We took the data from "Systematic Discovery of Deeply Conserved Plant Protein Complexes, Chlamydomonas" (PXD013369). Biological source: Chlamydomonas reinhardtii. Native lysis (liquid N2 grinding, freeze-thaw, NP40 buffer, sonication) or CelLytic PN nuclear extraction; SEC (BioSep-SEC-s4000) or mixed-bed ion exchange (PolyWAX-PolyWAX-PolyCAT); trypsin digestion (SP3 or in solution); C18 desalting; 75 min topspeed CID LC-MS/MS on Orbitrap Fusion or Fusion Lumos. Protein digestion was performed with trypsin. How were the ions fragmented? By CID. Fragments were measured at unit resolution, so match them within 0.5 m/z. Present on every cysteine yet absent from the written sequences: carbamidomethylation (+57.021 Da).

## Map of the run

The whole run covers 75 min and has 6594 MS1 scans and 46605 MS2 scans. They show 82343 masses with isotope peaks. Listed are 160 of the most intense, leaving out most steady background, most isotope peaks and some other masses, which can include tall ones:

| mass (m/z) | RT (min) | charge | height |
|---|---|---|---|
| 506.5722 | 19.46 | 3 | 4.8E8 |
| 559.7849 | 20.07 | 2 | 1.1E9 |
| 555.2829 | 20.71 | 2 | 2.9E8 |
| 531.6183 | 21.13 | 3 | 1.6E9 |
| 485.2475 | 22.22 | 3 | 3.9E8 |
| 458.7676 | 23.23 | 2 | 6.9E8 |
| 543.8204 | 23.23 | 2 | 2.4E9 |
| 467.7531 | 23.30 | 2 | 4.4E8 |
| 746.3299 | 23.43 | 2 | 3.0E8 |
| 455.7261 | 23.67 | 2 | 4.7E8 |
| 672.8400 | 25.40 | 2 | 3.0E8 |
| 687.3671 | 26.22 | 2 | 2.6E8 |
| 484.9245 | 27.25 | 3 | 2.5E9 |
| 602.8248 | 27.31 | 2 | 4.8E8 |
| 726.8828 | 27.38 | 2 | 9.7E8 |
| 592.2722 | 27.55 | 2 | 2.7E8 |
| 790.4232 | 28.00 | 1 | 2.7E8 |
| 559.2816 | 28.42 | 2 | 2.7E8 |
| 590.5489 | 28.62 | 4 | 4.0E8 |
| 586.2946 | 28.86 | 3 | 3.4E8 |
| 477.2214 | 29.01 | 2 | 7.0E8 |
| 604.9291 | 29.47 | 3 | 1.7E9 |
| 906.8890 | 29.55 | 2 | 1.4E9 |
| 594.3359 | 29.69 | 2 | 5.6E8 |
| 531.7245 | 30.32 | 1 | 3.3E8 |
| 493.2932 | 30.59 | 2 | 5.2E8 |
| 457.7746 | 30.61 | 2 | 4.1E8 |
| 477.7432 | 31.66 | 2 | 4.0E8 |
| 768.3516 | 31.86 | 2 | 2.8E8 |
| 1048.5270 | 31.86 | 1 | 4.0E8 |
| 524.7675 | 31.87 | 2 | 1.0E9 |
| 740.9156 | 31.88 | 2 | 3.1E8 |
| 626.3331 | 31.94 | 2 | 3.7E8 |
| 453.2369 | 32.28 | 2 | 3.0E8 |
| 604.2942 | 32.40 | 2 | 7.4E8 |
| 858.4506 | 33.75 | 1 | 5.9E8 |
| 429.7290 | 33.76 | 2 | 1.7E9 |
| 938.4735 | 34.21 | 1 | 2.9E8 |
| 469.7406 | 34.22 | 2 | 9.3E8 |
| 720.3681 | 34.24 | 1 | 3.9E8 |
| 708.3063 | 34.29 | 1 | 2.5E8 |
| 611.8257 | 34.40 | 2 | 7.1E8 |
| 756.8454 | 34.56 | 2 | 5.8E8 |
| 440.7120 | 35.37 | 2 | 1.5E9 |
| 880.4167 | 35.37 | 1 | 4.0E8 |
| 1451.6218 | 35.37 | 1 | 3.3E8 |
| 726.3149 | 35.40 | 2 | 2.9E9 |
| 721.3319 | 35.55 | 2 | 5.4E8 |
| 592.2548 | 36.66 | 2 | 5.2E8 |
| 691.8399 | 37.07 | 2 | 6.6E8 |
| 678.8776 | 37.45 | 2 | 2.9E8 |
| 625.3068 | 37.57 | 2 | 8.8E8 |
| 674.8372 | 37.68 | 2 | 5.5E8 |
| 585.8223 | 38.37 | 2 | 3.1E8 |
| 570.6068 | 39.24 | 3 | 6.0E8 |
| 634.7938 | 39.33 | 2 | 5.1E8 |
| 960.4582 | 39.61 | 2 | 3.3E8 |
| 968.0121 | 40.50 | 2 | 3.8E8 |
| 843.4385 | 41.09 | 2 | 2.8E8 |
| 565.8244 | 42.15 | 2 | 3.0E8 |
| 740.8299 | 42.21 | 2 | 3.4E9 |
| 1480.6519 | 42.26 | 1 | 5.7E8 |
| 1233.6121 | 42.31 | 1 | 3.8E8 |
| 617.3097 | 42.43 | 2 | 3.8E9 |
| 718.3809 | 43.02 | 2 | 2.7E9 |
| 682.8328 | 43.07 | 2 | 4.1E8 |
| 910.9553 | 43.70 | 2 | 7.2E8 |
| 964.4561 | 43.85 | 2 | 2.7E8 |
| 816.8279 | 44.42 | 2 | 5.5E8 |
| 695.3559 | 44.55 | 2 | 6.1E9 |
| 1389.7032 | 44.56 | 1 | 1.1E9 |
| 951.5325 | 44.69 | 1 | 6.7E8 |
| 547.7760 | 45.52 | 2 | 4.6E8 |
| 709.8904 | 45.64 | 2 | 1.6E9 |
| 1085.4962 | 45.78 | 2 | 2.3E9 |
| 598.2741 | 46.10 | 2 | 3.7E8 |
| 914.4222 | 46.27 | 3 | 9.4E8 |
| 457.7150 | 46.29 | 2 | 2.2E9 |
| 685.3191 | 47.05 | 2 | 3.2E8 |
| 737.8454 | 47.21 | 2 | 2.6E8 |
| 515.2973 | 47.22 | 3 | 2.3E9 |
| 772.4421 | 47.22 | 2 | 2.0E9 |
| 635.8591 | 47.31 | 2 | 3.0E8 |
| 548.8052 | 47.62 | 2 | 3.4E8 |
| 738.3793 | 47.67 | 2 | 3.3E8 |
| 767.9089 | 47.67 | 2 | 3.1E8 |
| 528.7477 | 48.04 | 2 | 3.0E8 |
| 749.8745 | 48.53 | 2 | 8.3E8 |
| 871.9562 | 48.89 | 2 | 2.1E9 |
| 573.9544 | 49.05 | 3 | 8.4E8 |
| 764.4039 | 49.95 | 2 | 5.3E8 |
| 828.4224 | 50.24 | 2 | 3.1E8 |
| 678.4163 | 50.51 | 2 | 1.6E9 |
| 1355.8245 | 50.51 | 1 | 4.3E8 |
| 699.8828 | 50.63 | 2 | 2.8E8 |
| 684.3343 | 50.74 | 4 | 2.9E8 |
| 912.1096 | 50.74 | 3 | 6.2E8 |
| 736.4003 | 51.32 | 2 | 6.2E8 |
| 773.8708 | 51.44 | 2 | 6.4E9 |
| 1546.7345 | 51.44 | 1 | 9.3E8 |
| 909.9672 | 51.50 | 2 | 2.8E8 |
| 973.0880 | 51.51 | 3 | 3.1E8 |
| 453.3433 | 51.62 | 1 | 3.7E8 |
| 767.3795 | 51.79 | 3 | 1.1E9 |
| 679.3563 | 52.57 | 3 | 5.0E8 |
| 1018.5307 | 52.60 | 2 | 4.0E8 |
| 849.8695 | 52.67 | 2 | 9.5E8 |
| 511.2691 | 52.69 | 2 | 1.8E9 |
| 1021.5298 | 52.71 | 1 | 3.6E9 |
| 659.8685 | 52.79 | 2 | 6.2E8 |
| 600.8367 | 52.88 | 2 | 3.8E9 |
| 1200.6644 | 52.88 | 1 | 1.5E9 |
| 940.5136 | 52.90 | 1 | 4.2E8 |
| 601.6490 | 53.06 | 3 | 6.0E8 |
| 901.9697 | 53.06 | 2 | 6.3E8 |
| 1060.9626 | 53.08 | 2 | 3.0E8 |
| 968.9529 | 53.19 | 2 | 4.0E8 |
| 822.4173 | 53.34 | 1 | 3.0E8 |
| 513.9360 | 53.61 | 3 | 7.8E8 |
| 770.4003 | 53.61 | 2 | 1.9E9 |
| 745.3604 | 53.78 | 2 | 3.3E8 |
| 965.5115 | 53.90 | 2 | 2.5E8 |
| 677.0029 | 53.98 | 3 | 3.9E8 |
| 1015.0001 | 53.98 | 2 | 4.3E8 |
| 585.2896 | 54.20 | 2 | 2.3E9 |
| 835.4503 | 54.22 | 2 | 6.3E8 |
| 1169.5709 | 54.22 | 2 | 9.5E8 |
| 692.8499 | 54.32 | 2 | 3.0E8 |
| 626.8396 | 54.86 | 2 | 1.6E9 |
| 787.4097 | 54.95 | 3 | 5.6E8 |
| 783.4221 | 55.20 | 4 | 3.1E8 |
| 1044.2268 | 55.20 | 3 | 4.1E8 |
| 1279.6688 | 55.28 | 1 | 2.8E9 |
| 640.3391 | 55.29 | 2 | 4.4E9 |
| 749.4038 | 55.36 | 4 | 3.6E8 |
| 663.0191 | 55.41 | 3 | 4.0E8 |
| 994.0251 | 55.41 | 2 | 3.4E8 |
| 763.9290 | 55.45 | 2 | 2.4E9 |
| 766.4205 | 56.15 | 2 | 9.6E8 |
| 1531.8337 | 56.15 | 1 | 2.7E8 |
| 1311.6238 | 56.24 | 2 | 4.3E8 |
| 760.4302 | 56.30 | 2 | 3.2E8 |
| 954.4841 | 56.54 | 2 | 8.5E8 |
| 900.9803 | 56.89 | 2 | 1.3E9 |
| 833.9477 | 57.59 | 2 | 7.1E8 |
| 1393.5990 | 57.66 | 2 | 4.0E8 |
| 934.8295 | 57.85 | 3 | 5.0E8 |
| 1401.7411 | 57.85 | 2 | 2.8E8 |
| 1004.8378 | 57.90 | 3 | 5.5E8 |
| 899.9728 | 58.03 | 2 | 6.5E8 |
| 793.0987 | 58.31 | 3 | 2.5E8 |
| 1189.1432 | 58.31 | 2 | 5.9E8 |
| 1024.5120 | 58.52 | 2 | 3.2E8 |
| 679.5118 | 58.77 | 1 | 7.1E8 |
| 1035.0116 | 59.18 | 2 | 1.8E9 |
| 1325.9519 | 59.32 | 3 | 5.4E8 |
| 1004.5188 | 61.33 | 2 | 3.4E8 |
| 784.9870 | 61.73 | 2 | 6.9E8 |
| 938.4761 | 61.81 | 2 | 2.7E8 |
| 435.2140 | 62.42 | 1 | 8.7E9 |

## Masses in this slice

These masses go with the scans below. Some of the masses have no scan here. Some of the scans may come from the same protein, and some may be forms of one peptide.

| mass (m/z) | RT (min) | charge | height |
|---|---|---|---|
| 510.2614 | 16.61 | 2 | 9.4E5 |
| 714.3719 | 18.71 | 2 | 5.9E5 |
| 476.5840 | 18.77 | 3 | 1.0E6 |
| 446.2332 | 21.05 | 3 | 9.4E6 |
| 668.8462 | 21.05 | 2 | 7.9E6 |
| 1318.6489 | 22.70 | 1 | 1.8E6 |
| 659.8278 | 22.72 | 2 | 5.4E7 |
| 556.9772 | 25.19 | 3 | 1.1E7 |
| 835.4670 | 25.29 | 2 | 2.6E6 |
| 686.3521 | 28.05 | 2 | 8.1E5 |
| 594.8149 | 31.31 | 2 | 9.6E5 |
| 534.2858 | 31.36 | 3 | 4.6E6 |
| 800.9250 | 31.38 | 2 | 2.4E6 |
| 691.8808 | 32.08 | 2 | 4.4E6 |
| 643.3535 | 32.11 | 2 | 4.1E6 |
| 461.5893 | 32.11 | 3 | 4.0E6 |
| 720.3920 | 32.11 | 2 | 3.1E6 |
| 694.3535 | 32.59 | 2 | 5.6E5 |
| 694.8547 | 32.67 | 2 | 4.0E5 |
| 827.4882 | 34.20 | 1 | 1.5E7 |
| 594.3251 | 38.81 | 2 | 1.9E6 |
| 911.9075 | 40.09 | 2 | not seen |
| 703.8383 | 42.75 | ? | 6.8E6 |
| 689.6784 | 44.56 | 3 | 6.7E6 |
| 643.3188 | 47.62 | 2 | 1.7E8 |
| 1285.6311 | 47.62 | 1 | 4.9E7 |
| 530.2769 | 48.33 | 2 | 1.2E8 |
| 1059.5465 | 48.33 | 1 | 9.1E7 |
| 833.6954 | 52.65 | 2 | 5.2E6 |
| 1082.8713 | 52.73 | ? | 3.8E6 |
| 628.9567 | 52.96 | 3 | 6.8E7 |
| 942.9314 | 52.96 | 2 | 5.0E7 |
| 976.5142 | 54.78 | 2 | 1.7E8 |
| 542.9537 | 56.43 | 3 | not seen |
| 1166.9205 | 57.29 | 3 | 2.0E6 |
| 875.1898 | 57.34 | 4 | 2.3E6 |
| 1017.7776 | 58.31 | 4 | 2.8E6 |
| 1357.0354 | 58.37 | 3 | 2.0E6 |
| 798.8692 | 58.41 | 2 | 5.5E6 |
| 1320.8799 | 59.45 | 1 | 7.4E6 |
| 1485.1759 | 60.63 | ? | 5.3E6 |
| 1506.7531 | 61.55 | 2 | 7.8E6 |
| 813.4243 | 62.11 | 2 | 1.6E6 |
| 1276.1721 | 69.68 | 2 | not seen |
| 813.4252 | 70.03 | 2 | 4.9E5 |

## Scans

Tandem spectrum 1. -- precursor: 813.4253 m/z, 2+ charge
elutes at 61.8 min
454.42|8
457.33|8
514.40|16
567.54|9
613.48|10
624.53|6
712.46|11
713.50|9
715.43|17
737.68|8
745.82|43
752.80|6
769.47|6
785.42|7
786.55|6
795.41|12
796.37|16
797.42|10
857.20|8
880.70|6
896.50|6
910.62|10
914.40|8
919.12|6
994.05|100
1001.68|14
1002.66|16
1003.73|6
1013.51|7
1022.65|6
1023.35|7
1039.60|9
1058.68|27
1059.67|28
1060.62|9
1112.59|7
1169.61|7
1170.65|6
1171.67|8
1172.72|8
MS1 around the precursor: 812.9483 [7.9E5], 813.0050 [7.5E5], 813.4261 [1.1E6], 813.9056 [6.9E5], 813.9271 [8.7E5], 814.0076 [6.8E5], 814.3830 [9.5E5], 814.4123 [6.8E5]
Sequence: SLEADAEVVVVGYFK (prob. 99%)
Assigned peaks: y3+ (457.33), y4+ (514.40), y5+ (613.48), y6+ (712.46), b9-H2O+ (896.50), y8+ (910.62), b9+ (914.40), b10+ (1013.51), y9-NH3+ (1022.65), y9+ (1039.60), b11+ (1112.59), b12+ (1169.61), b12+ M+1 (1170.65)

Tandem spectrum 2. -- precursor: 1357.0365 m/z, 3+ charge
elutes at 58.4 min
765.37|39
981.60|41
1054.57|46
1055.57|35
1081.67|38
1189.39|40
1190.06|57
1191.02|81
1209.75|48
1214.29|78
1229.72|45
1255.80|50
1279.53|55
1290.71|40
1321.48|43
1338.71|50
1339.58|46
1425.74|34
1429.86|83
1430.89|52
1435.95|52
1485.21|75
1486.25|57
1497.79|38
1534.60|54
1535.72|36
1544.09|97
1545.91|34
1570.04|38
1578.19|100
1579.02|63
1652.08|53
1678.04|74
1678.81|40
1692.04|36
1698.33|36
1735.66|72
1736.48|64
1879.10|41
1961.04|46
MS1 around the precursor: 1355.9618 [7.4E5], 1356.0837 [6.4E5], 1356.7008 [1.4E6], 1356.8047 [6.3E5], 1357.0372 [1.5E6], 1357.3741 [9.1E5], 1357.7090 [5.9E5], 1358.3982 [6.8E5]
Sequence: AAGLDAVDTVSVVKNFAGEDRATAVLATDIDTDSLTAFVK picked at isotope +2 (prob. 90%)
Assigned peaks: y7+ (765.37), y9+ (981.60), y20++ (1054.57), y11+ (1209.75), y35+++ (1214.29), b25++ (1229.72), y13+ (1425.74), b29++ (1429.86), y28++ (1485.21), y29++ (1534.60), b31++ (1544.09), y30++ (1578.19), b33++ (1652.08), y32++ (1678.04), y33++ (1735.66), b39++ (1961.04)

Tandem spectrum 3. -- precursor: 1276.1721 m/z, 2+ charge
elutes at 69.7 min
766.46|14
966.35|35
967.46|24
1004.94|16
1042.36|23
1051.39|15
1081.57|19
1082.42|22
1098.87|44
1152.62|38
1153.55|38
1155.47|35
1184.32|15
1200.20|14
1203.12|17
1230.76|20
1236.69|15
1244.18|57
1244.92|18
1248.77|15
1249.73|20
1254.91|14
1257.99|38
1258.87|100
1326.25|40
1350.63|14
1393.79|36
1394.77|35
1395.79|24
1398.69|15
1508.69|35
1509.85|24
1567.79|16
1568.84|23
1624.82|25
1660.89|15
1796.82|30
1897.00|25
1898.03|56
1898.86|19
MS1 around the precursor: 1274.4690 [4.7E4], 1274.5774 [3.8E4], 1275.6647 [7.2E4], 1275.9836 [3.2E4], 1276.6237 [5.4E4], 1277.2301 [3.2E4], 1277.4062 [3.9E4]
Sequence: QLILWTTADDLKADAEIMTVFR picked at isotope +1 (prob. 90%)
Assigned peaks: y6+ (766.46), y8+ (966.35), y8+ M+1 (967.46), y9+ (1081.57), y19++ (1098.87), y10+ (1152.62), y20++ (1155.47), y12+ (1393.79), y12+ M+1 (1394.77), b12+ (1398.69), y13+ (1508.69), y13+ M+1 (1509.85), b14-NH3+ (1567.79), y17+ (1897.00), b17+ (1898.03), b17+ M+1 (1898.86)

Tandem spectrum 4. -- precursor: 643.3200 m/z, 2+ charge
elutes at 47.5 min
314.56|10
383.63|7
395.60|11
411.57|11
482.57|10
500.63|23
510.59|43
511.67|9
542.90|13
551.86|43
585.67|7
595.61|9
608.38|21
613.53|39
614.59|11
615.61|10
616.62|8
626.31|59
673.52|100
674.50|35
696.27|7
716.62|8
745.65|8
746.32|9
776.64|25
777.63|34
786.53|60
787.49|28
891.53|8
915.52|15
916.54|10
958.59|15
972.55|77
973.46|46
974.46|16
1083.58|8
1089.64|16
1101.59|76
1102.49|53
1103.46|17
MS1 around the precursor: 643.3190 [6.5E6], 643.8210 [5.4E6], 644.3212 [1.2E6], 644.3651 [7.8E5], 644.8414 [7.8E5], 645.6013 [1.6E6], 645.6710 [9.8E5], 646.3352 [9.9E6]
Sequence: ALEGEIYDTFK (prob. 99%)
Assigned peaks: b3+ (314.56), y3+ (395.60), b5+ (500.63), y4+ (510.59), y4+ M+1 (511.67), a6+ (585.67), b6-H2O+ (595.61), b6+ (613.53), b6+ M+1 (614.59), y5+ (673.52), y5+ M+1 (674.50), b7+ (776.64), y6+ (786.53), y6+ M+1 (787.49), b8+ (891.53), y7+ (915.52), y7+ M+1 (916.54), y8+ (972.55), y8+ M+1 (973.46), y9+ (1101.59), y9+ M+1 (1102.49)

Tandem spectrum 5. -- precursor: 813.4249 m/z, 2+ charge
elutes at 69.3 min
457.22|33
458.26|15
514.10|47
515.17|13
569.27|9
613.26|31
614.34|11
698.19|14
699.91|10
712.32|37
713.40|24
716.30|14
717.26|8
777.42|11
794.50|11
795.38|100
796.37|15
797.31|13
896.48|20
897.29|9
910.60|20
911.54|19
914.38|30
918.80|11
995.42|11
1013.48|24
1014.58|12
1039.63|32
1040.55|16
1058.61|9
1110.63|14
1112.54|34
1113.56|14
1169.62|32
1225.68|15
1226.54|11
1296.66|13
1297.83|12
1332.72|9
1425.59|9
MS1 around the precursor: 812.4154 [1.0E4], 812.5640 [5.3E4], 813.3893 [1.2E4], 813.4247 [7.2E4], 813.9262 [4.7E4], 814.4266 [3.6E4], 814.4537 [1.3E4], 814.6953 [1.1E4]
Same precursor as scan 1, but 7 min later. The peaks in common include scan 1's b11+, b12+, y3+, y4+, y5+, y6+, y8+ and y9+.
Sequence: SLEADAEVVVVGYFK (prob. 99%)
Assigned peaks: y3+ (457.22), y4+ (514.10), y4+ M+1 (515.17), b6-H2O+ (569.27), y5+ (613.26), y5+ M+1 (614.34), b7-H2O+ (698.19), y6+ (712.32), b7+ (716.30), y7-NH3+ (794.50), b9-H2O+ (896.48), b9-H2O+ M+1 (897.29), y8+ (910.60), b9+ (914.38), b10-H2O+ (995.42), b10+ (1013.48), b10+ M+1 (1014.58), y9+ (1039.63), y9+ M+1 (1040.55), y10+ (1110.63), b11+ (1112.54), b11+ M+1 (1113.56), b12+ (1169.62), y11+ (1225.68), y11+ M+1 (1226.54), y12+ (1296.66), y12+ M+1 (1297.83), b13+ (1332.72), y13+ (1425.59)

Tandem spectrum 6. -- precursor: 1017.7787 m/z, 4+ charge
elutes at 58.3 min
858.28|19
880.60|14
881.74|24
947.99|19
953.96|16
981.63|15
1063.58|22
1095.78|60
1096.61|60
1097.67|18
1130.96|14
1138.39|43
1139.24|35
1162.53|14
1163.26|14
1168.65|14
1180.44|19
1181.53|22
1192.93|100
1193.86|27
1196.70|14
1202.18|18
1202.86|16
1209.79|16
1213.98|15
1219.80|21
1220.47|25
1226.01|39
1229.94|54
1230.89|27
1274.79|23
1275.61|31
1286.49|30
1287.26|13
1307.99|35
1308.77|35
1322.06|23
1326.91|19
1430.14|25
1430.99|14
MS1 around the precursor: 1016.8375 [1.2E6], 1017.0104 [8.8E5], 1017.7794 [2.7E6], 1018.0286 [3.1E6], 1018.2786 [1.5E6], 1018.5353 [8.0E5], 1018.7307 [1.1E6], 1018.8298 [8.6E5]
Sequence: AAGLDAVDTVSVVKNFAGEDRATAVLATDIDTDSLTAFVK picked at isotope +1 (prob. 85%)
Assigned peaks: y8+ (880.60), y9+ (981.63), y10+ (1096.61), y10+ M+1 (1097.67), b36+++ (1202.18), y11+ (1209.79), b37+++ (1226.01), b25++ (1229.94), b26++ (1286.49), b39+++ (1307.99), b27++ (1322.06), b14+ or y39-H2O+++ (1326.91), b29++ (1430.14)

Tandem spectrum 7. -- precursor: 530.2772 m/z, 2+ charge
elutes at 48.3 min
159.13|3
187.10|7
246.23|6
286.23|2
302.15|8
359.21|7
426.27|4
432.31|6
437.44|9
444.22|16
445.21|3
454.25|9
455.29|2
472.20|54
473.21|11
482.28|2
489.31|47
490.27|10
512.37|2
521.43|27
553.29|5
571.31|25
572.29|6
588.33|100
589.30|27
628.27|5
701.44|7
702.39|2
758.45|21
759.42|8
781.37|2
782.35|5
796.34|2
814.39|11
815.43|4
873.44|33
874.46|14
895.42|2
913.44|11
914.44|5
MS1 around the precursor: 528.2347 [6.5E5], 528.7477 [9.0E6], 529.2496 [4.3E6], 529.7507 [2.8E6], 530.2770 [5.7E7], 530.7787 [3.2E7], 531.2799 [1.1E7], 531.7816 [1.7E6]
Sequence: DADGIVGWVK (prob. 99%)
Assigned peaks: b2+ (187.10), y2+ (246.23), b3+ (302.15), b4+ (359.21), y3+ (432.31), y8++ (437.44), a5+ (444.22), b5-H2O+ (454.25), b5-H2O+ M+1 (455.29), b5+ (472.20), b5+ M+1 (473.21), y4+ (489.31), y4+ M+1 (490.27), p-H2O++ (521.43), b6-H2O+ (553.29), b6+ (571.31), b6+ M+1 (572.29), y5+ (588.33), y5+ M+1 (589.30), b7+ (628.27), y6+ (701.44), y6+ M+1 (702.39), y7+ (758.45), y7+ M+1 (759.42), b8-H2O+ (796.34), b8+ (814.39), b8+ M+1 (815.43), y8+ (873.44), y8+ M+1 (874.46), b9-H2O+ (895.42), b9+ (913.44), b9+ M+1 (914.44)

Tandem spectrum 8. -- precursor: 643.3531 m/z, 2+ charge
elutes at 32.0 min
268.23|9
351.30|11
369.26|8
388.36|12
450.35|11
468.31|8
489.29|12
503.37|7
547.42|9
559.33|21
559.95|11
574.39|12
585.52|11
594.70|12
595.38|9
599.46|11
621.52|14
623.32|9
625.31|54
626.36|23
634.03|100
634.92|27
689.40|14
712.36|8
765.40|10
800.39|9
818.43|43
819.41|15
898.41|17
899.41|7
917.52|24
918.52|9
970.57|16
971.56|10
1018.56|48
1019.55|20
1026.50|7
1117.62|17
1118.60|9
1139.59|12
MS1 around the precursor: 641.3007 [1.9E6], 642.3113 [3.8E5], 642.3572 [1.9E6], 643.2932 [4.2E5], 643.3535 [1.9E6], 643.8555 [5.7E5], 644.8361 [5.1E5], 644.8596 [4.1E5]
Sequence: PAVTVEDADKLK (prob. 99%)
Assigned peaks: b3+ (268.23), b4-H2O+ (351.30), b4+ (369.26), y3+ (388.36), b5-H2O+ or y8-H2O++ (450.35), b5+ (468.31), y4+ (503.37), y10++ (559.33), y5+ (574.39), p-H2O++ (634.03), y6+ (689.40), b7+ (712.36), b8-H2O+ (765.40), y7-H2O+ (800.39), y7+ (818.43), y7+ M+1 (819.41), b9+ (898.41), y8+ (917.52), y8+ M+1 (918.52), y9+ (1018.56), y9+ M+1 (1019.55), b10+ (1026.50), y10+ (1117.62), y10+ M+1 (1118.60), b11+ (1139.59)

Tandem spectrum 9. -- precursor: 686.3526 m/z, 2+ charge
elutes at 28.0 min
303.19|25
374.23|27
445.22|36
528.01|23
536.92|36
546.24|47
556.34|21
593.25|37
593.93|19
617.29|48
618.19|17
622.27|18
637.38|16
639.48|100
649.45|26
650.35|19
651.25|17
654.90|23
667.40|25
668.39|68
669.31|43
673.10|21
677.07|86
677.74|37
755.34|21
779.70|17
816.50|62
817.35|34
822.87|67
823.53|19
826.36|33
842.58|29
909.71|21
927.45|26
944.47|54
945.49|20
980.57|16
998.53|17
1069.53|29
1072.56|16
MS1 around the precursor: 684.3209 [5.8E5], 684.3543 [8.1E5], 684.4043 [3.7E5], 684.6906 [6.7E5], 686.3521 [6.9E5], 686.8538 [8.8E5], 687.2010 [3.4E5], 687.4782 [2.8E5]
Sequence: DALQQQAATAAGAR (prob. 99%)
Assigned peaks: y3+ (303.19), y4+ (374.23), y5+ (445.22), y11++ (536.92), y6+ (546.24), b5+ (556.34), y12++ (593.25), y7+ (617.29), y7+ M+1 (618.19), b6-NH3+ (667.40), p-H2O++ (677.07), b7+ (755.34), y9+ (816.50), y9+ M+1 (817.35), b8+ (826.36), b9+ (927.45), y10+ (944.47), y10+ M+1 (945.49), b10-H2O+ (980.57), b10+ (998.53), b11+ (1069.53), y11+ (1072.56)

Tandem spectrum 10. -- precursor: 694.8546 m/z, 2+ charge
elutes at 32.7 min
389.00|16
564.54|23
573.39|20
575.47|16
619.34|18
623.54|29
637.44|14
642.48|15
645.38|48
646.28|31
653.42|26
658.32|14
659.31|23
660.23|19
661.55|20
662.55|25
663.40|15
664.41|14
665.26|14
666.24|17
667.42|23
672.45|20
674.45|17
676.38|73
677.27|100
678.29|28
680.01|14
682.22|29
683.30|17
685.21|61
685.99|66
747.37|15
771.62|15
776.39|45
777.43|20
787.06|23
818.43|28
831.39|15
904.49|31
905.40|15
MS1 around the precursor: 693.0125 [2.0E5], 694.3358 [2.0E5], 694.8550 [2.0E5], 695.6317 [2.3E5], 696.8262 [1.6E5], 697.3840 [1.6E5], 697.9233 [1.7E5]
Sequence: LEQAQAQMEALR picked at isotope +1 (prob. 60%)
Assigned peaks: y10++ (573.39), y5+ (619.34), p-H2O++ (685.21), y6+ (747.37), y7+ (818.43)

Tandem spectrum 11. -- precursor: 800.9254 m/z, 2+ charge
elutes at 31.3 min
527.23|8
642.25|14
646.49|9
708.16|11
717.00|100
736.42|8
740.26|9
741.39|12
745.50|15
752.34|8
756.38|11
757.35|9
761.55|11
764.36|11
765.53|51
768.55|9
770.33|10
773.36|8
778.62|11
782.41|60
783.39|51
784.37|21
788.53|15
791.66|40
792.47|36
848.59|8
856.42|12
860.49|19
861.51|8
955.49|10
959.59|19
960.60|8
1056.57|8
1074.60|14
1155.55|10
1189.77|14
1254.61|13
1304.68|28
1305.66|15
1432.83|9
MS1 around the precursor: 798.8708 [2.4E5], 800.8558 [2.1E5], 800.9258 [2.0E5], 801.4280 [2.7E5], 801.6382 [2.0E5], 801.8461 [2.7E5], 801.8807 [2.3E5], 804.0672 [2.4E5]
Sequence: APKDDDVDVTVVTVK (prob. 99%)
Assigned peaks: b5+ (527.23), b6+ (642.25), y6+ (646.49), y13++ (717.00), b7+ (741.39), y7+ (745.50), y14++ (765.53), p-H2O++ (791.66), b8+ (856.42), y8+ (860.49), y8+ M+1 (861.51), b9+ (955.49), y9+ (959.59), y9+ M+1 (960.60), b10+ or y10-H2O+ (1056.57), y10+ (1074.60), b11+ (1155.55), y11+ (1189.77), b12+ (1254.61), y12+ (1304.68), y12+ M+1 (1305.66), y13+ (1432.83)

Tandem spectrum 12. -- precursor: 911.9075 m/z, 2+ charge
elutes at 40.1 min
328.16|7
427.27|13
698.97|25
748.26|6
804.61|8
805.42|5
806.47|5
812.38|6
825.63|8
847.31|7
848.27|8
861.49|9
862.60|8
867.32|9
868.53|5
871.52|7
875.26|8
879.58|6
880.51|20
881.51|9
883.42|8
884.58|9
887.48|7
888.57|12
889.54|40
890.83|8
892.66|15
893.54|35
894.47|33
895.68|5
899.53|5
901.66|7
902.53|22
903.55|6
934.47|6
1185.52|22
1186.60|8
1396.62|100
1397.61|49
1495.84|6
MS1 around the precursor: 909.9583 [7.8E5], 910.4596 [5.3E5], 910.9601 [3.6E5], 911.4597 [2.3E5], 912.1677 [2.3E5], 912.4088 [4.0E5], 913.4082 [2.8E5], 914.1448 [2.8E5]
Sequence: TPEVPNPTEQYCMTR (prob. 90%)
Assigned peaks: b3+ (328.16), b4+ (427.27), y11++ (698.97), y12++ (748.26), y14++ (861.49), y9+ (1185.52), y9+ M+1 (1186.60), y11+ (1396.62), y11+ M+1 (1397.61), y12+ (1495.84)

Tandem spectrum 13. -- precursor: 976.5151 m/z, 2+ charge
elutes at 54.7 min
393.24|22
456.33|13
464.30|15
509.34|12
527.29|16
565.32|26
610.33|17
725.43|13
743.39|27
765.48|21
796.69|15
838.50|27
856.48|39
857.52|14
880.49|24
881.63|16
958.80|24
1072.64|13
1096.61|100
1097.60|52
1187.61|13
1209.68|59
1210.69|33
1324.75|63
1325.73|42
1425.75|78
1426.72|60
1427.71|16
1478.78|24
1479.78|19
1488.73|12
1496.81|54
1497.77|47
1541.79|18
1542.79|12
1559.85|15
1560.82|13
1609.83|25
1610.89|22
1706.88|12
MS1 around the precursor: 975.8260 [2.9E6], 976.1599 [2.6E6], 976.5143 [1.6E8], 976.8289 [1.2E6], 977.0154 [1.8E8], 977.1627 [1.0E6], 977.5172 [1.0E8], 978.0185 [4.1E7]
Sequence: ATAVLATDIDTDSLTAFVK (prob. 99%)
Assigned peaks: y3+ (393.24), b5+ (456.33), y4+ (464.30), b6-H2O+ (509.34), b6+ (527.29), y5+ (565.32), b7-H2O+ (610.33), b8-H2O+ (725.43), b8+ (743.39), y7+ (765.48), b9-H2O+ (838.50), b9+ (856.48), b9+ M+1 (857.52), y8+ (880.49), y8+ M+1 (881.63), b11+ (1072.64), y10+ (1096.61), y10+ M+1 (1097.60), b12+ (1187.61), y11+ (1209.68), y11+ M+1 (1210.69), y12+ (1324.75), y12+ M+1 (1325.73), y13+ (1425.75), y13+ M+1 (1426.72), y14-H2O+ (1478.78), b15+ (1488.73), y14+ (1496.81), y14+ M+1 (1497.77), b16-H2O+ (1541.79), b16-H2O+ M+1 (1542.79), b16+ (1559.85), b16+ M+1 (1560.82), y15+ (1609.83), y15+ M+1 (1610.89), b17+ (1706.88)

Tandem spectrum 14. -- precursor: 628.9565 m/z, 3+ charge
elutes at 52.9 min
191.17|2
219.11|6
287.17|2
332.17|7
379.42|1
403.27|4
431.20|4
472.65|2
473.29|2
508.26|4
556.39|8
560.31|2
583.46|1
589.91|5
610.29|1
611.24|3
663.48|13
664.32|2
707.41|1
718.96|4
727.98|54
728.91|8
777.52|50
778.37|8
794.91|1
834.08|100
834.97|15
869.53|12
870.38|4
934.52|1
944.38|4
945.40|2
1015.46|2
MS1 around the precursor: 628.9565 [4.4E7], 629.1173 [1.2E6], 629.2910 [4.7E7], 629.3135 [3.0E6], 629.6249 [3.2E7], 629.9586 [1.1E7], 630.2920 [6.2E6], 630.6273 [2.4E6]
Sequence: FALVEFYAPWCGHCK (prob. 99%)
Assigned peaks: b2+ (219.11), b3+ (332.17), a4+ (403.27), b4+ (431.20), y7++ (472.65), y8++ (508.26), y13+++ (556.39), b5+ (560.31), y9++ (589.91), y10++ (663.48), b6+ (707.41), y11-H2O++ (718.96), y11++ (727.98), y12++ (777.52), y13++ (834.08), y14++ (869.53), y7+ (944.38), y7+ M+1 (945.40), y8+ (1015.46)

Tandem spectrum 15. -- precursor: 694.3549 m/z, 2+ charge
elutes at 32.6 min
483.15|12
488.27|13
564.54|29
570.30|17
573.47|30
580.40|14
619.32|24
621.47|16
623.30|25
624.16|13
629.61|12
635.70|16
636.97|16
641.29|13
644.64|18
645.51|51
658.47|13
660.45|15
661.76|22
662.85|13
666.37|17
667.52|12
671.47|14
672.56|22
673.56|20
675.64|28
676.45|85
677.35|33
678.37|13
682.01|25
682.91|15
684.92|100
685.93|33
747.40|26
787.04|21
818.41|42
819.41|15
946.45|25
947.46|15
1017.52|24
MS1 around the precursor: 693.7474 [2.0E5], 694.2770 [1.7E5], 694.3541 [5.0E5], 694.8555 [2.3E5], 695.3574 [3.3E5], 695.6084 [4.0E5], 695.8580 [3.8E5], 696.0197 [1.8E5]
Sequence: LEQAQAQMEALR (prob. 99%)
Assigned peaks: y4+ (488.27), b5+ (570.30), y10++ (573.47), y5+ (619.32), b6-H2O+ (623.30), b6-H2O+ M+1 (624.16), b6+ (641.29), p-H2O++ (684.92), y6+ (747.40), y7+ (818.41), y7+ M+1 (819.41), y8+ (946.45), y8+ M+1 (947.46), y9+ (1017.52)

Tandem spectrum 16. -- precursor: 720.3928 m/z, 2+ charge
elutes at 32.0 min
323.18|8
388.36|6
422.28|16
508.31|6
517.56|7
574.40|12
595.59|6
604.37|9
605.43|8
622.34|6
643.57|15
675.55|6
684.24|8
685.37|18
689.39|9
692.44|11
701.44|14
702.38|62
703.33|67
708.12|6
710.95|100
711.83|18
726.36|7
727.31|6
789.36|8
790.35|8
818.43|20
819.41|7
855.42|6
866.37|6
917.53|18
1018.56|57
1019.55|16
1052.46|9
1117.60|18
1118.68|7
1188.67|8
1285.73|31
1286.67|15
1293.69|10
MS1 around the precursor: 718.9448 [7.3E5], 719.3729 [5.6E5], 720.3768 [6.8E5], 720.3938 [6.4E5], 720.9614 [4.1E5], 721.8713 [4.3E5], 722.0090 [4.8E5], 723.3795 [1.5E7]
Against scan 8, the neutral mass is about 154.08 Da heavier. The two peak together, so the shorter may have broken off the longer in the ion source. Recurring here: that scan's y3+, y5+, y6+, y7+, y8+, y9+ and y10+. Moved by the same mass: scan 8's b3+ to 422.28 (b5+ here), b5+ to 622.34 (b7+ here), b7+ to 866.37 (b9+ here), b9+ to 1052.46 (b11+ here), b11+ to 1293.69 (b13+ here).
Sequence: GPPAVTVEDADKLK (prob. 99%)
Assigned peaks: b4+ (323.18), y3+ (388.36), b5+ (422.28), y5+ (574.40), b7-H2O+ (604.37), b7+ (622.34), y12++ (643.57), y6+ (689.39), p-H2O++ (710.95), y7+ (818.43), y7+ M+1 (819.41), b9+ (866.37), y8+ (917.53), y9+ (1018.56), y9+ M+1 (1019.55), b11+ (1052.46), y10+ (1117.60), y10+ M+1 (1118.68), y11+ (1188.67), y12+ (1285.73), y12+ M+1 (1286.67), b13+ (1293.69)

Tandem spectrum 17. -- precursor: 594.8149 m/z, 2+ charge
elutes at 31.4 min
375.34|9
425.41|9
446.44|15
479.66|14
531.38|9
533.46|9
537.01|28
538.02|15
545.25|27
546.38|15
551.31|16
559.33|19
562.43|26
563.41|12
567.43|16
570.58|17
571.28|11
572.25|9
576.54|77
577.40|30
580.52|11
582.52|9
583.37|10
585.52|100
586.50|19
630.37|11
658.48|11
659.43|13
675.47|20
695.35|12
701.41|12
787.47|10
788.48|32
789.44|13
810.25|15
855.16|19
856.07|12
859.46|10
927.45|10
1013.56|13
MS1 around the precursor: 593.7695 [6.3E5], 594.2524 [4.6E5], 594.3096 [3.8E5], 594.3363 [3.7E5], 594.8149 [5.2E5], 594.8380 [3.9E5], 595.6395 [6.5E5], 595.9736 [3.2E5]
Sequence: LSASEAALAAER (prob. 99%)
Assigned peaks: y3+ (375.34), y4+ (446.44), y5+ or b6+ (559.33), p-H2O++ (585.52), y6+ or b7+ (630.37), y7+ (701.41)

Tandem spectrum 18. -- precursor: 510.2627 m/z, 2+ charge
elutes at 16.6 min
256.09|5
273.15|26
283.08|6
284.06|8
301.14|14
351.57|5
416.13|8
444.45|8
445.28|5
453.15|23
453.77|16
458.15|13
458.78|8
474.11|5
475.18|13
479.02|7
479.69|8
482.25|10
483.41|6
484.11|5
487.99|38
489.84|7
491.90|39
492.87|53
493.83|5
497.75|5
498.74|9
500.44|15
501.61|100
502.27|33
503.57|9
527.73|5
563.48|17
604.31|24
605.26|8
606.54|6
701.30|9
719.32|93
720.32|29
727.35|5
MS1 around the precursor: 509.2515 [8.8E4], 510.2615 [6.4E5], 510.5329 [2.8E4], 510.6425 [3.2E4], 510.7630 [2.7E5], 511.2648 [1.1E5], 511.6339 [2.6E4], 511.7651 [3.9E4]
Sequence: NWDETVKK (prob. 99%)
Assigned peaks: a2+ (273.15), b2-H2O+ (283.08), b2-NH3+ (284.06), b2+ (301.14), b3+ (416.13), y7++ (453.15), y4+ (475.18), p-H2O++ (501.61), y5+ (604.31), y5+ M+1 (605.26), y6-H2O+ (701.30), y6+ (719.32), y6+ M+1 (720.32), b6-H2O+ (727.35)

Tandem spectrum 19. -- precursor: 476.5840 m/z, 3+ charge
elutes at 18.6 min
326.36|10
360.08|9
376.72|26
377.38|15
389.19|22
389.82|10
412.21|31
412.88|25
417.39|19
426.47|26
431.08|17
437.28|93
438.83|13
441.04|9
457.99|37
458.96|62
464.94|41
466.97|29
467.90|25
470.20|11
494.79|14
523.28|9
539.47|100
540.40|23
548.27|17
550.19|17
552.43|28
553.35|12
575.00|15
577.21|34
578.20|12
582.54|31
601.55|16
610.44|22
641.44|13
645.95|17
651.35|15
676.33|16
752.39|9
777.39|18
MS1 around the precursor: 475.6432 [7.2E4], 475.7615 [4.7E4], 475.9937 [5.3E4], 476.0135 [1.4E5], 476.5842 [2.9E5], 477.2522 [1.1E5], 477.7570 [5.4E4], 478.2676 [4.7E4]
Sequence: KTGPPAVTVEDADK (prob. 90%)
Assigned peaks: b7++ (326.36), b8++ (376.72), y7++ (389.19), b9++ (426.47), y8++ (438.83), b11-H2O++ (539.47), b11++ (548.27), b6+ (552.43), b6+ M+1 (553.35), y5+ (577.21), y5+ M+1 (578.20), b13++ or y13-H2O++ (641.44), b7+ (651.35), y6+ (676.33), b8+ (752.39), y7+ (777.39)

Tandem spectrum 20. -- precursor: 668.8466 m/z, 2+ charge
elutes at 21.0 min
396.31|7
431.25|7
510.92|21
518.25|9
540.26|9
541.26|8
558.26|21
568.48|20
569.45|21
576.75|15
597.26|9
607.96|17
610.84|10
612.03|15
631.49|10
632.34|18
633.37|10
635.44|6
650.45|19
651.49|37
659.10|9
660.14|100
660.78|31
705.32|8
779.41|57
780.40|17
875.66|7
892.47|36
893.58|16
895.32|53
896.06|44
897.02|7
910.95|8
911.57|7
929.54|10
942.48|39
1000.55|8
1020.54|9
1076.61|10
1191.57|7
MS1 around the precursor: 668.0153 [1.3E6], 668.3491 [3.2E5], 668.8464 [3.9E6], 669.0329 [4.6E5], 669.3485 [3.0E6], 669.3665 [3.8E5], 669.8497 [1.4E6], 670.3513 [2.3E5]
Sequence: NSDKIFNSGINK (prob. 99%)
Assigned peaks: y4+ (431.25), y9++ (510.92), y5+ (518.25), b5-H2O+ (540.26), b5+ (558.26), y10++ (568.48), y11++ (612.03), y6+ (632.34), y6+ M+1 (633.37), p-H2O++ (660.14), p-NH3++ (660.78), b6+ (705.32), y7+ (779.41), y7+ M+1 (780.40), y8+ (892.47), y8+ M+1 (893.58), y9+ (1020.54), b10+ (1076.61)

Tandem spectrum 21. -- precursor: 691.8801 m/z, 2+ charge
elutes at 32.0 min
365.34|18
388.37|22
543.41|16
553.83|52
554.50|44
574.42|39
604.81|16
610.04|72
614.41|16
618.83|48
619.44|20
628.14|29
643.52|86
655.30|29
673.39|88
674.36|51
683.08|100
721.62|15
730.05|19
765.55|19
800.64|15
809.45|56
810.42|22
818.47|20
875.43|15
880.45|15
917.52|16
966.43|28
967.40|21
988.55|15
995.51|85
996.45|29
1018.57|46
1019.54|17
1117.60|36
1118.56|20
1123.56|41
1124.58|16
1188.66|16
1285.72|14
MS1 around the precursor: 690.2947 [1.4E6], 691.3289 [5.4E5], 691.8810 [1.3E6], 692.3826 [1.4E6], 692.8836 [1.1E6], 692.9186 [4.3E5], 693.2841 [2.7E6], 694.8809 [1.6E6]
Against scan 16, the neutral mass is about 57.03 Da lighter. The two peak together, so the shorter may have broken off the longer in the ion source. The peaks in common include that scan's y5+, y7+, y8+, y9+, y10+, y11+, y12+ and y12++. Moved by the same mass: that scan's b5+ to 365.34 (b4+ here), b9+ to 809.45 (b8+ here), b11+ to 995.51 (b10+ here).
Sequence: PPAVTVEDADKLK (prob. 99%)
Assigned peaks: b4+ (365.34), y3+ (388.37), y5+ (574.42), b12++ (618.83), y12++ (643.52), p-H2O++ (683.08), b8+ (809.45), b8+ M+1 (810.42), y7+ (818.47), b9+ (880.45), y8+ (917.52), b10+ (995.51), b10+ M+1 (996.45), y9+ (1018.57), y9+ M+1 (1019.54), y10+ (1117.60), y10+ M+1 (1118.56), b11+ (1123.56), b11+ M+1 (1124.58), y11+ (1188.66), y12+ (1285.72)

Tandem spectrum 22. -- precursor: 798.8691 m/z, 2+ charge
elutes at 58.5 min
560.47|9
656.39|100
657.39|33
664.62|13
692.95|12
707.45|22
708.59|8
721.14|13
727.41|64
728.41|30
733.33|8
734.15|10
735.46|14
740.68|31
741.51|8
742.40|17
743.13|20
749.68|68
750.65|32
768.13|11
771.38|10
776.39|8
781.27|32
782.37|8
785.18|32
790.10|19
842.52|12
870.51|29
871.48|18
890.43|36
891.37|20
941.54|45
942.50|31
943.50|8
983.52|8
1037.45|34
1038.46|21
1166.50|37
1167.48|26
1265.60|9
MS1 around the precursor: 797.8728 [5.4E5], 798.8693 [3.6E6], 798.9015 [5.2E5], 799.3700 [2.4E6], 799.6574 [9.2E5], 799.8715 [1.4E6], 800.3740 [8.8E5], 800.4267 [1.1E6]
Against scan 14, this peptide measures about 288.12 Da lighter. Recurring here: that scan's b5+ and b6+. Moved by the same mass: scan 14's y7+ to 656.39 (y5+ here), y8+ to 727.41 (y6+ here).
Sequence: FALVEFYAPWCGH (prob. 99%)
Assigned peaks: b5+ (560.47), y5+ (656.39), y5+ M+1 (657.39), b6+ (707.45), b6+ M+1 (708.59), y6+ (727.41), y6+ M+1 (728.41), p-H2O++ (790.10), a7+ (842.52), b7+ (870.51), b7+ M+1 (871.48), y7+ (890.43), y7+ M+1 (891.37), b8+ (941.54), b8+ M+1 (942.50), y8+ (1037.45), y8+ M+1 (1038.46), y9+ (1166.50), y9+ M+1 (1167.48), y10+ (1265.60)

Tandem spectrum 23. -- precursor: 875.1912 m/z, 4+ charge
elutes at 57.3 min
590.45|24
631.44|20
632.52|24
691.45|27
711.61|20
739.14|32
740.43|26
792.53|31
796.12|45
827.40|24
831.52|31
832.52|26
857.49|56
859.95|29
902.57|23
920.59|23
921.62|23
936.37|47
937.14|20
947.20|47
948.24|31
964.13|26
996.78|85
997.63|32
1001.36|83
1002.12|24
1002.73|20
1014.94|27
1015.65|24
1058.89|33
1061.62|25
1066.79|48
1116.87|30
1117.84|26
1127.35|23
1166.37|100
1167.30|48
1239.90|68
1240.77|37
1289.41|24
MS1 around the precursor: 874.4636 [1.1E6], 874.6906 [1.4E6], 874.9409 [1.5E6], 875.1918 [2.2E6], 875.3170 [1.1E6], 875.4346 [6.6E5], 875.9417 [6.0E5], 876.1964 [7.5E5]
Sequence: ALEGEIYDTFKSYAAKTEDVVFVQTTSADVAK picked at isotope +1 (prob. 90%)
Assigned peaks: y6+ (590.45), y7+ (691.45), y14++ (740.43), y8+ (792.53), b23+++ (859.95), y9-H2O+ or b24+++ (902.57), y9+ (920.59), b25+++ or b17-H2O++ (936.37), b20++ (1116.87), b21++ (1166.37), b22++ (1239.90), b23++ (1289.41)

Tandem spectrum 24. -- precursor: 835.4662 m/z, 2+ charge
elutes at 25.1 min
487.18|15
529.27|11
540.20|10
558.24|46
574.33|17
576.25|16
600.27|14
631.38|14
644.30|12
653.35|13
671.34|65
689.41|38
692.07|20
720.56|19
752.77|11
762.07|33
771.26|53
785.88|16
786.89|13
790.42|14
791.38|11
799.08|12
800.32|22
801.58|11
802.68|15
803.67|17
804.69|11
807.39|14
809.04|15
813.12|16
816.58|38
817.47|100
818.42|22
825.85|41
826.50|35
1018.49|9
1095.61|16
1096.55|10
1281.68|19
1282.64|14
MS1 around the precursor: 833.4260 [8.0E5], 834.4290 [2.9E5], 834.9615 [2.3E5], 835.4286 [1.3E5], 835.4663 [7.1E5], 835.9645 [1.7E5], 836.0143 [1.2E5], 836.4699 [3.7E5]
Sequence: KTGPPAVTVEDADKLK picked at isotope +1 (prob. 99%)
Assigned peaks: y5+ (574.33), y6+ (689.41), y13++ (692.07), y14++ (720.56), b15++ or y15-H2O++ (762.07), y15++ (771.26), y7+ (818.42), p-H2O++ (825.85), y9+ (1018.49), b11+ (1095.61), b11+ M+1 (1096.55), b13+ (1281.68), b13+ M+1 (1282.64)

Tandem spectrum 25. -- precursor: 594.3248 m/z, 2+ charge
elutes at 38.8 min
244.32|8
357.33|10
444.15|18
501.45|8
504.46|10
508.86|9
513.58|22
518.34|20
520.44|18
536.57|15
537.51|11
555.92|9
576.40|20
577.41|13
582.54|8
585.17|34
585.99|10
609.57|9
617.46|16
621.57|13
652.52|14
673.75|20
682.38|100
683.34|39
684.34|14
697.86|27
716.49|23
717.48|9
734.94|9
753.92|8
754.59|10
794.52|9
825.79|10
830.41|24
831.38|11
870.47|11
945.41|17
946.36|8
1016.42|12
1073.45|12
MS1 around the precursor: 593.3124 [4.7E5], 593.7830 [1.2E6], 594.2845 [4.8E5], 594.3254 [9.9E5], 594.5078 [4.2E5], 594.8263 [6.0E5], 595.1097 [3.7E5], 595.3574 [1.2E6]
Against scan 7, the neutral mass is about 128.10 Da heavier. Shifted by that mass, divided by the ion's charge: scan 7's y4+ to 617.46 (y5+ here), y5+ to 716.49 (y6+ here), y8++ to 501.45 (y9++ here).
Sequence: DADGIVGWVKK (prob. 90%)
Assigned peaks: y3-NH3+ (357.33), y9++ (501.45), p-H2O++ (585.17), y5+ (617.46), y6+ (716.49), y6+ M+1 (717.48)

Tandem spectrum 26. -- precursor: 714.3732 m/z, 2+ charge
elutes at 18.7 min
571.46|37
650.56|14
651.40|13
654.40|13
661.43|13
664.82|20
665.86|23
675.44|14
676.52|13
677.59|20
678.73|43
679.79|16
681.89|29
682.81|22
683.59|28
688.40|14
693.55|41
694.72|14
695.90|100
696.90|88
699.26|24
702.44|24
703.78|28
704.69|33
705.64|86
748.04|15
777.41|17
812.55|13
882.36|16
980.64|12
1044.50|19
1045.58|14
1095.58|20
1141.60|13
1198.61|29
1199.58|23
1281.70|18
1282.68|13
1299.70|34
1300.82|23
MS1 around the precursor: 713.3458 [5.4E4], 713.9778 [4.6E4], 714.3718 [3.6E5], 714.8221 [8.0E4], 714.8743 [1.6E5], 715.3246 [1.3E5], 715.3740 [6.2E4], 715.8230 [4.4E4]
Sequence: KTGPPAVTVEDADK (prob. 99%)
Assigned peaks: y11++ (571.46), y13++ (650.56), p-H2O++ (705.64), y7+ (777.41), b10+ (980.64), y10+ (1044.50), y10+ M+1 (1045.58), b11+ (1095.58), y11+ (1141.60), y12+ (1198.61), y12+ M+1 (1199.58), b13+ (1281.70), y13+ (1299.70), y13+ M+1 (1300.82)

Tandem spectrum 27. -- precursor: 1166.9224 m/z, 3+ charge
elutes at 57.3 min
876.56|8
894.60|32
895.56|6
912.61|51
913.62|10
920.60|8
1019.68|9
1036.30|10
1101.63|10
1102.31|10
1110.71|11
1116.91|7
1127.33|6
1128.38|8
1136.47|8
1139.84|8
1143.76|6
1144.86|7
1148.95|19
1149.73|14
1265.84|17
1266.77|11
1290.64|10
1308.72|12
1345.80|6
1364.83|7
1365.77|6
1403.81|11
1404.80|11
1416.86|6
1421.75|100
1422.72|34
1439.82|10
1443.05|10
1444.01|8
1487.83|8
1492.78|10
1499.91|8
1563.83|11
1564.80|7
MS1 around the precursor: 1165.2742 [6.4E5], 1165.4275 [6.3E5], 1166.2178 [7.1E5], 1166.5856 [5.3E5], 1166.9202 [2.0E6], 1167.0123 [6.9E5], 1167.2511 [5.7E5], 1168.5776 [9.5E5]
Sequence: ALEGEIYDTFKSYAAKTEDVVFVQTTSADVAK picked at isotope +2 (prob. 90%)
Assigned peaks: b16++ (894.60), y9+ (920.60), y10+ (1019.68), b20++ (1116.91), y12+ (1265.84), y12+ M+1 (1266.77), y13+ (1364.83), y13+ M+1 (1365.77), b25++ (1403.81), y26++ (1443.05), y28++ (1563.83)

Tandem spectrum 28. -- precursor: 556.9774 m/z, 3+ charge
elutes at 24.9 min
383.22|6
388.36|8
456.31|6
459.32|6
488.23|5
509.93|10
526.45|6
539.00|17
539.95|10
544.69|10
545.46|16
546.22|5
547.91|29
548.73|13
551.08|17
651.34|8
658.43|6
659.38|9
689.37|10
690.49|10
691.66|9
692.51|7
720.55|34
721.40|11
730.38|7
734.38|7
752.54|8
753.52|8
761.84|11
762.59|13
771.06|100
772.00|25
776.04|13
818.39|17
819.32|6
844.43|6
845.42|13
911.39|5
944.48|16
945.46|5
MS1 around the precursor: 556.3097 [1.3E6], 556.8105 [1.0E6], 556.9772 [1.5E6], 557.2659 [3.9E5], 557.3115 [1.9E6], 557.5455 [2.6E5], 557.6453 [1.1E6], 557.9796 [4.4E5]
Relative to scan 16, the neutral mass is about 229.14 Da heavier. Shared peaks include that scan's y3+, y6+ and y7+. Moved by the same mass: scan 16's b5+ to 651.34 (b7+ here).
Sequence: KTGPPAVTVEDADKLK (prob. 99%)
Assigned peaks: y3+ (388.36), y8++ (459.32), y9++ (509.93), b7+ (651.34), y6+ (689.37), y14++ (720.55), b8-H2O+ (734.38), b8+ (752.54), b15++ or y15-H2O++ (761.84), y15++ (771.06), y7+ (818.39), y7+ M+1 (819.32)

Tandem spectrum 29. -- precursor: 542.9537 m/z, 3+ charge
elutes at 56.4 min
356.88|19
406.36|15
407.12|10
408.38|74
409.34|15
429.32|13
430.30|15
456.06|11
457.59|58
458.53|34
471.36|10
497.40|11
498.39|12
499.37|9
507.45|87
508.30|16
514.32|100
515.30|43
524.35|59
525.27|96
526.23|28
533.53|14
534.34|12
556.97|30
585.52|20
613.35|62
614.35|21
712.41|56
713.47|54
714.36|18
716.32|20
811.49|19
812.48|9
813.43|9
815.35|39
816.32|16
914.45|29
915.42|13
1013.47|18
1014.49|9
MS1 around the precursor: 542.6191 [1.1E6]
Sequence: SLEADAEVVVVGYFK picked at isotope +1 (prob. 99%)
Assigned peaks: y6++ (356.88), y7++ (406.36), b8++ (408.38), y8++ (456.06), b9++ (457.59), b10-H2O++ (498.39), b10++ (507.45), y4+ (514.32), y4+ M+1 (515.30), b11++ (556.97), b12++ (585.52), y5+ (613.35), y5+ M+1 (614.35), y6+ (712.41), b7+ (716.32), y7+ (811.49), y7+ M+1 (812.48), b8+ (815.35), b8+ M+1 (816.32), b9+ (914.45), b9+ M+1 (915.42), b10+ (1013.47), b10+ M+1 (1014.49)

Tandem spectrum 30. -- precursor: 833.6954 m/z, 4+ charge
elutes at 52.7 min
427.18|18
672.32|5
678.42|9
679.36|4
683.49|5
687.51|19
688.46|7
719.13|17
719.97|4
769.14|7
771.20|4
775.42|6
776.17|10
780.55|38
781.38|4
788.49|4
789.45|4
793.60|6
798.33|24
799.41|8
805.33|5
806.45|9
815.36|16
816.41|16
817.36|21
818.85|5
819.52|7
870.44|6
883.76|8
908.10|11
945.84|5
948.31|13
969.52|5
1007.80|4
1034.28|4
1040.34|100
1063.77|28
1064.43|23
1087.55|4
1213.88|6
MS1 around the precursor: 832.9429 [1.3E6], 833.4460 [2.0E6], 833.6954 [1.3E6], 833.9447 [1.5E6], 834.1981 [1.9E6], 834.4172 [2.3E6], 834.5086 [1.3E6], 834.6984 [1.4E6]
Sequence: AAAPDALIAKVDATQEESLAQKFGVQGYPTLK picked at isotope +1 (prob. 98%)
Assigned peaks: y6+ (678.42), y6+ M+1 (679.36), y12++ (683.49), b15++ or y13++ (719.13), y7-H2O+ (788.49), y7-NH3+ (789.45), y7+ (806.45), y16++ (883.76), y25+++ (908.10), y17++ or b19++ (948.31), y29+++ (1040.34), y30+++ (1063.77), b24++ (1213.88)

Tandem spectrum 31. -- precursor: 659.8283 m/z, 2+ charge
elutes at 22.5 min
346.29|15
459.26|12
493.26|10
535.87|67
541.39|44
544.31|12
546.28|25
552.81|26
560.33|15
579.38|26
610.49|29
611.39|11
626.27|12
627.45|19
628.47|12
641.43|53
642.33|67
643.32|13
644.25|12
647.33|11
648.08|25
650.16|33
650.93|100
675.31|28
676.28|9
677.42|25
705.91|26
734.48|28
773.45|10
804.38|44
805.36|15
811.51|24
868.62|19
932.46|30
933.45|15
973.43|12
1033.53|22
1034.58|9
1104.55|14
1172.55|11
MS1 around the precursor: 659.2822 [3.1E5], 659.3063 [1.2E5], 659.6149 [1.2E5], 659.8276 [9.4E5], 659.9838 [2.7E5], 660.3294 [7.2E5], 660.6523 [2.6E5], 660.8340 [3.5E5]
Sequence: VDATQEESLAQK (prob. 99%)
Assigned peaks: y3+ (346.29), y4+ (459.26), y5+ (546.28), y10++ (552.81), y11++ (610.49), b6-H2O+ (626.27), p-H2O++ (650.93), y6+ (675.31), y6+ M+1 (676.28), b7+ (773.45), y7+ (804.38), y7+ M+1 (805.36), y8+ (932.46), y8+ M+1 (933.45), b9+ (973.43), y9+ (1033.53), y9+ M+1 (1034.58), y10+ (1104.55), b11+ (1172.55)

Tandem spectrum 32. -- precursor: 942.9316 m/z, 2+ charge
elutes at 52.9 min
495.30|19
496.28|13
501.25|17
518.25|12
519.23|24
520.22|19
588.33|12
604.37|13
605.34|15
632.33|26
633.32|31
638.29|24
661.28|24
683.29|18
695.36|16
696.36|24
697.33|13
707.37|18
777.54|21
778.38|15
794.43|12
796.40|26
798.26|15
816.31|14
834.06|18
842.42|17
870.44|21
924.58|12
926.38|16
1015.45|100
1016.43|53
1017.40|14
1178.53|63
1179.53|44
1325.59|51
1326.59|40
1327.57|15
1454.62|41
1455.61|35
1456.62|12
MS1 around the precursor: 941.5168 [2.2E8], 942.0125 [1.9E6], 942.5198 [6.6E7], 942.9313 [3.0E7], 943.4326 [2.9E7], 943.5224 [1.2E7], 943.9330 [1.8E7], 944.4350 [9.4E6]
Same neutral mass as scan 14, in a different charge state and at about the same time. Recurring here: scan 14's b6+, y8+, y12++ and y13++.
Sequence: FALVEFYAPWCGHCK (prob. 99%)
Assigned peaks: y4+ (501.25), y5+ (661.28), b6+ (707.37), y12++ (777.54), y13++ (834.06), b7+ (870.44), y7-H2O+ (926.38), y8+ (1015.45), y8+ M+1 (1016.43), y9+ (1178.53), y9+ M+1 (1179.53), y10+ (1325.59), y10+ M+1 (1326.59), y11+ (1454.62), y11+ M+1 (1455.61)

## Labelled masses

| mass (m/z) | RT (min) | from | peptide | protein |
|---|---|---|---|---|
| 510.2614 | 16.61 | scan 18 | NWDETVKK | PDI |
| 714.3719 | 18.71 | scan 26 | KTGPPAVTVEDADK | PDI |
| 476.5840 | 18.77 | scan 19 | KTGPPAVTVEDADK | PDI |
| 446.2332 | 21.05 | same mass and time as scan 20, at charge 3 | NSDKIFNSGINK | PDI |
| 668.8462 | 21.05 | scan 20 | NSDKIFNSGINK | PDI |
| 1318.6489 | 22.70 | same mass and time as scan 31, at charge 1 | VDATQEESLAQK | PDI |
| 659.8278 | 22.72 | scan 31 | VDATQEESLAQK | PDI |
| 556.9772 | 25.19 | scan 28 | KTGPPAVTVEDADKLK | PDI |
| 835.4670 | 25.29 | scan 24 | KTGPPAVTVEDADKLK picked at isotope +1 | PDI |
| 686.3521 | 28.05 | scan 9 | DALQQQAATAAGAR | GRIP domain-containing protein (A0A2K3DSS4) |
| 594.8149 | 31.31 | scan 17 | LSASEAALAAER | GRIP domain-containing protein (A0A2K3DSS4) |
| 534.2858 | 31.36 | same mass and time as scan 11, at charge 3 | APKDDDVDVTVVTVK | PDI |
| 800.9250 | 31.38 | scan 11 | APKDDDVDVTVVTVK | PDI |
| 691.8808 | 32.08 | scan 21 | PPAVTVEDADKLK | PDI |
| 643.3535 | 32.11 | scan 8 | PAVTVEDADKLK | PDI |
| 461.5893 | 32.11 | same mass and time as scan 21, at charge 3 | PPAVTVEDADKLK | PDI |
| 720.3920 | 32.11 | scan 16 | GPPAVTVEDADKLK | PDI |
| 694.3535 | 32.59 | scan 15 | LEQAQAQMEALR | GRIP domain-containing protein (A0A2K3DSS4) |
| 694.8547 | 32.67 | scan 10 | LEQAQAQMEALR picked at isotope +1 (uncertain) | GRIP domain-containing protein (A0A2K3DSS4), if the peptide is right |
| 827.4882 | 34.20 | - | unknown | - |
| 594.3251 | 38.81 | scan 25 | DADGIVGWVKK | PDI |
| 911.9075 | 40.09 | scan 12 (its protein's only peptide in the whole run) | TPEVPNPTEQYCMTR | PH domain-containing protein (A0A2K3CT15) (rests on one peptide) |
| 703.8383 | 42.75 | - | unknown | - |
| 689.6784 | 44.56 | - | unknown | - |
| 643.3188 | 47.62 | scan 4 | ALEGEIYDTFK | PDI |
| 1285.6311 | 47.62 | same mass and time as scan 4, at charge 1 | ALEGEIYDTFK | PDI |
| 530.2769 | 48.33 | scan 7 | DADGIVGWVK | PDI |
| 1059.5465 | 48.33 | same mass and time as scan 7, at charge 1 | DADGIVGWVK | PDI |
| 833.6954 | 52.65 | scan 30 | AAAPDALIAKVDATQEESLAQKFGVQGYPTLK picked at isotope +1 | PDI |
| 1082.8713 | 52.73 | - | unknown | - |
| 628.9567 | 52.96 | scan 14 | FALVEFYAPWCGHCK | PDI |
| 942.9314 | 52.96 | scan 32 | FALVEFYAPWCGHCK | PDI |
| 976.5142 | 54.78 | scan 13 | ATAVLATDIDTDSLTAFVK | PDI |
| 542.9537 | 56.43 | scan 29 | SLEADAEVVVVGYFK picked at isotope +1 | PDI |
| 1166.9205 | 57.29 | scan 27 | ALEGEIYDTFKSYAAKTEDVVFVQTTSADVAK picked at isotope +2 | PDI |
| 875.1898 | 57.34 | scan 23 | ALEGEIYDTFKSYAAKTEDVVFVQTTSADVAK picked at isotope +1 | PDI |
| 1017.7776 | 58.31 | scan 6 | AAGLDAVDTVSVVKNFAGEDRATAVLATDIDTDSLTAFVK picked at isotope +1 | PDI |
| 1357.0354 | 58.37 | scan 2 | AAGLDAVDTVSVVKNFAGEDRATAVLATDIDTDSLTAFVK picked at isotope +2 | PDI |
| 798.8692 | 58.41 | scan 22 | FALVEFYAPWCGH | PDI |
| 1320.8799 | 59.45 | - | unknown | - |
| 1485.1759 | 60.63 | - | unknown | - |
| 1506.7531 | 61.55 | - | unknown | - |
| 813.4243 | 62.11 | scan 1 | SLEADAEVVVVGYFK | PDI |
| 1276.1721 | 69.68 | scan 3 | QLILWTTADDLKADAEIMTVFR picked at isotope +1 | PDI |
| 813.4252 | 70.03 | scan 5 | SLEADAEVVVVGYFK | PDI |

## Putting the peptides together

- Scans 1, 2, 3, 4, 5, 6, 7, 8, 11, 13, 14, 16, 18, 19, 20, 21, 22, 23, 24, 25, 26, 27, 28, 29, 30, 31 and 32: 20 peptides of Protein disulfide-isomerase (PDI, O48949). These scans cover residues 43-65, 68-82, 97-128, 144-257 and 271-304 of its 532 residues.
- Scans 9, 15 and 17: 3 peptides of GRIP domain-containing protein (CHLRE_05g236050v5, A0A2K3DSS4). These scans cover residues 3362-3373, 3654-3667 and 3698-3709 of its 4754 residues. Scan 10 may belong here too.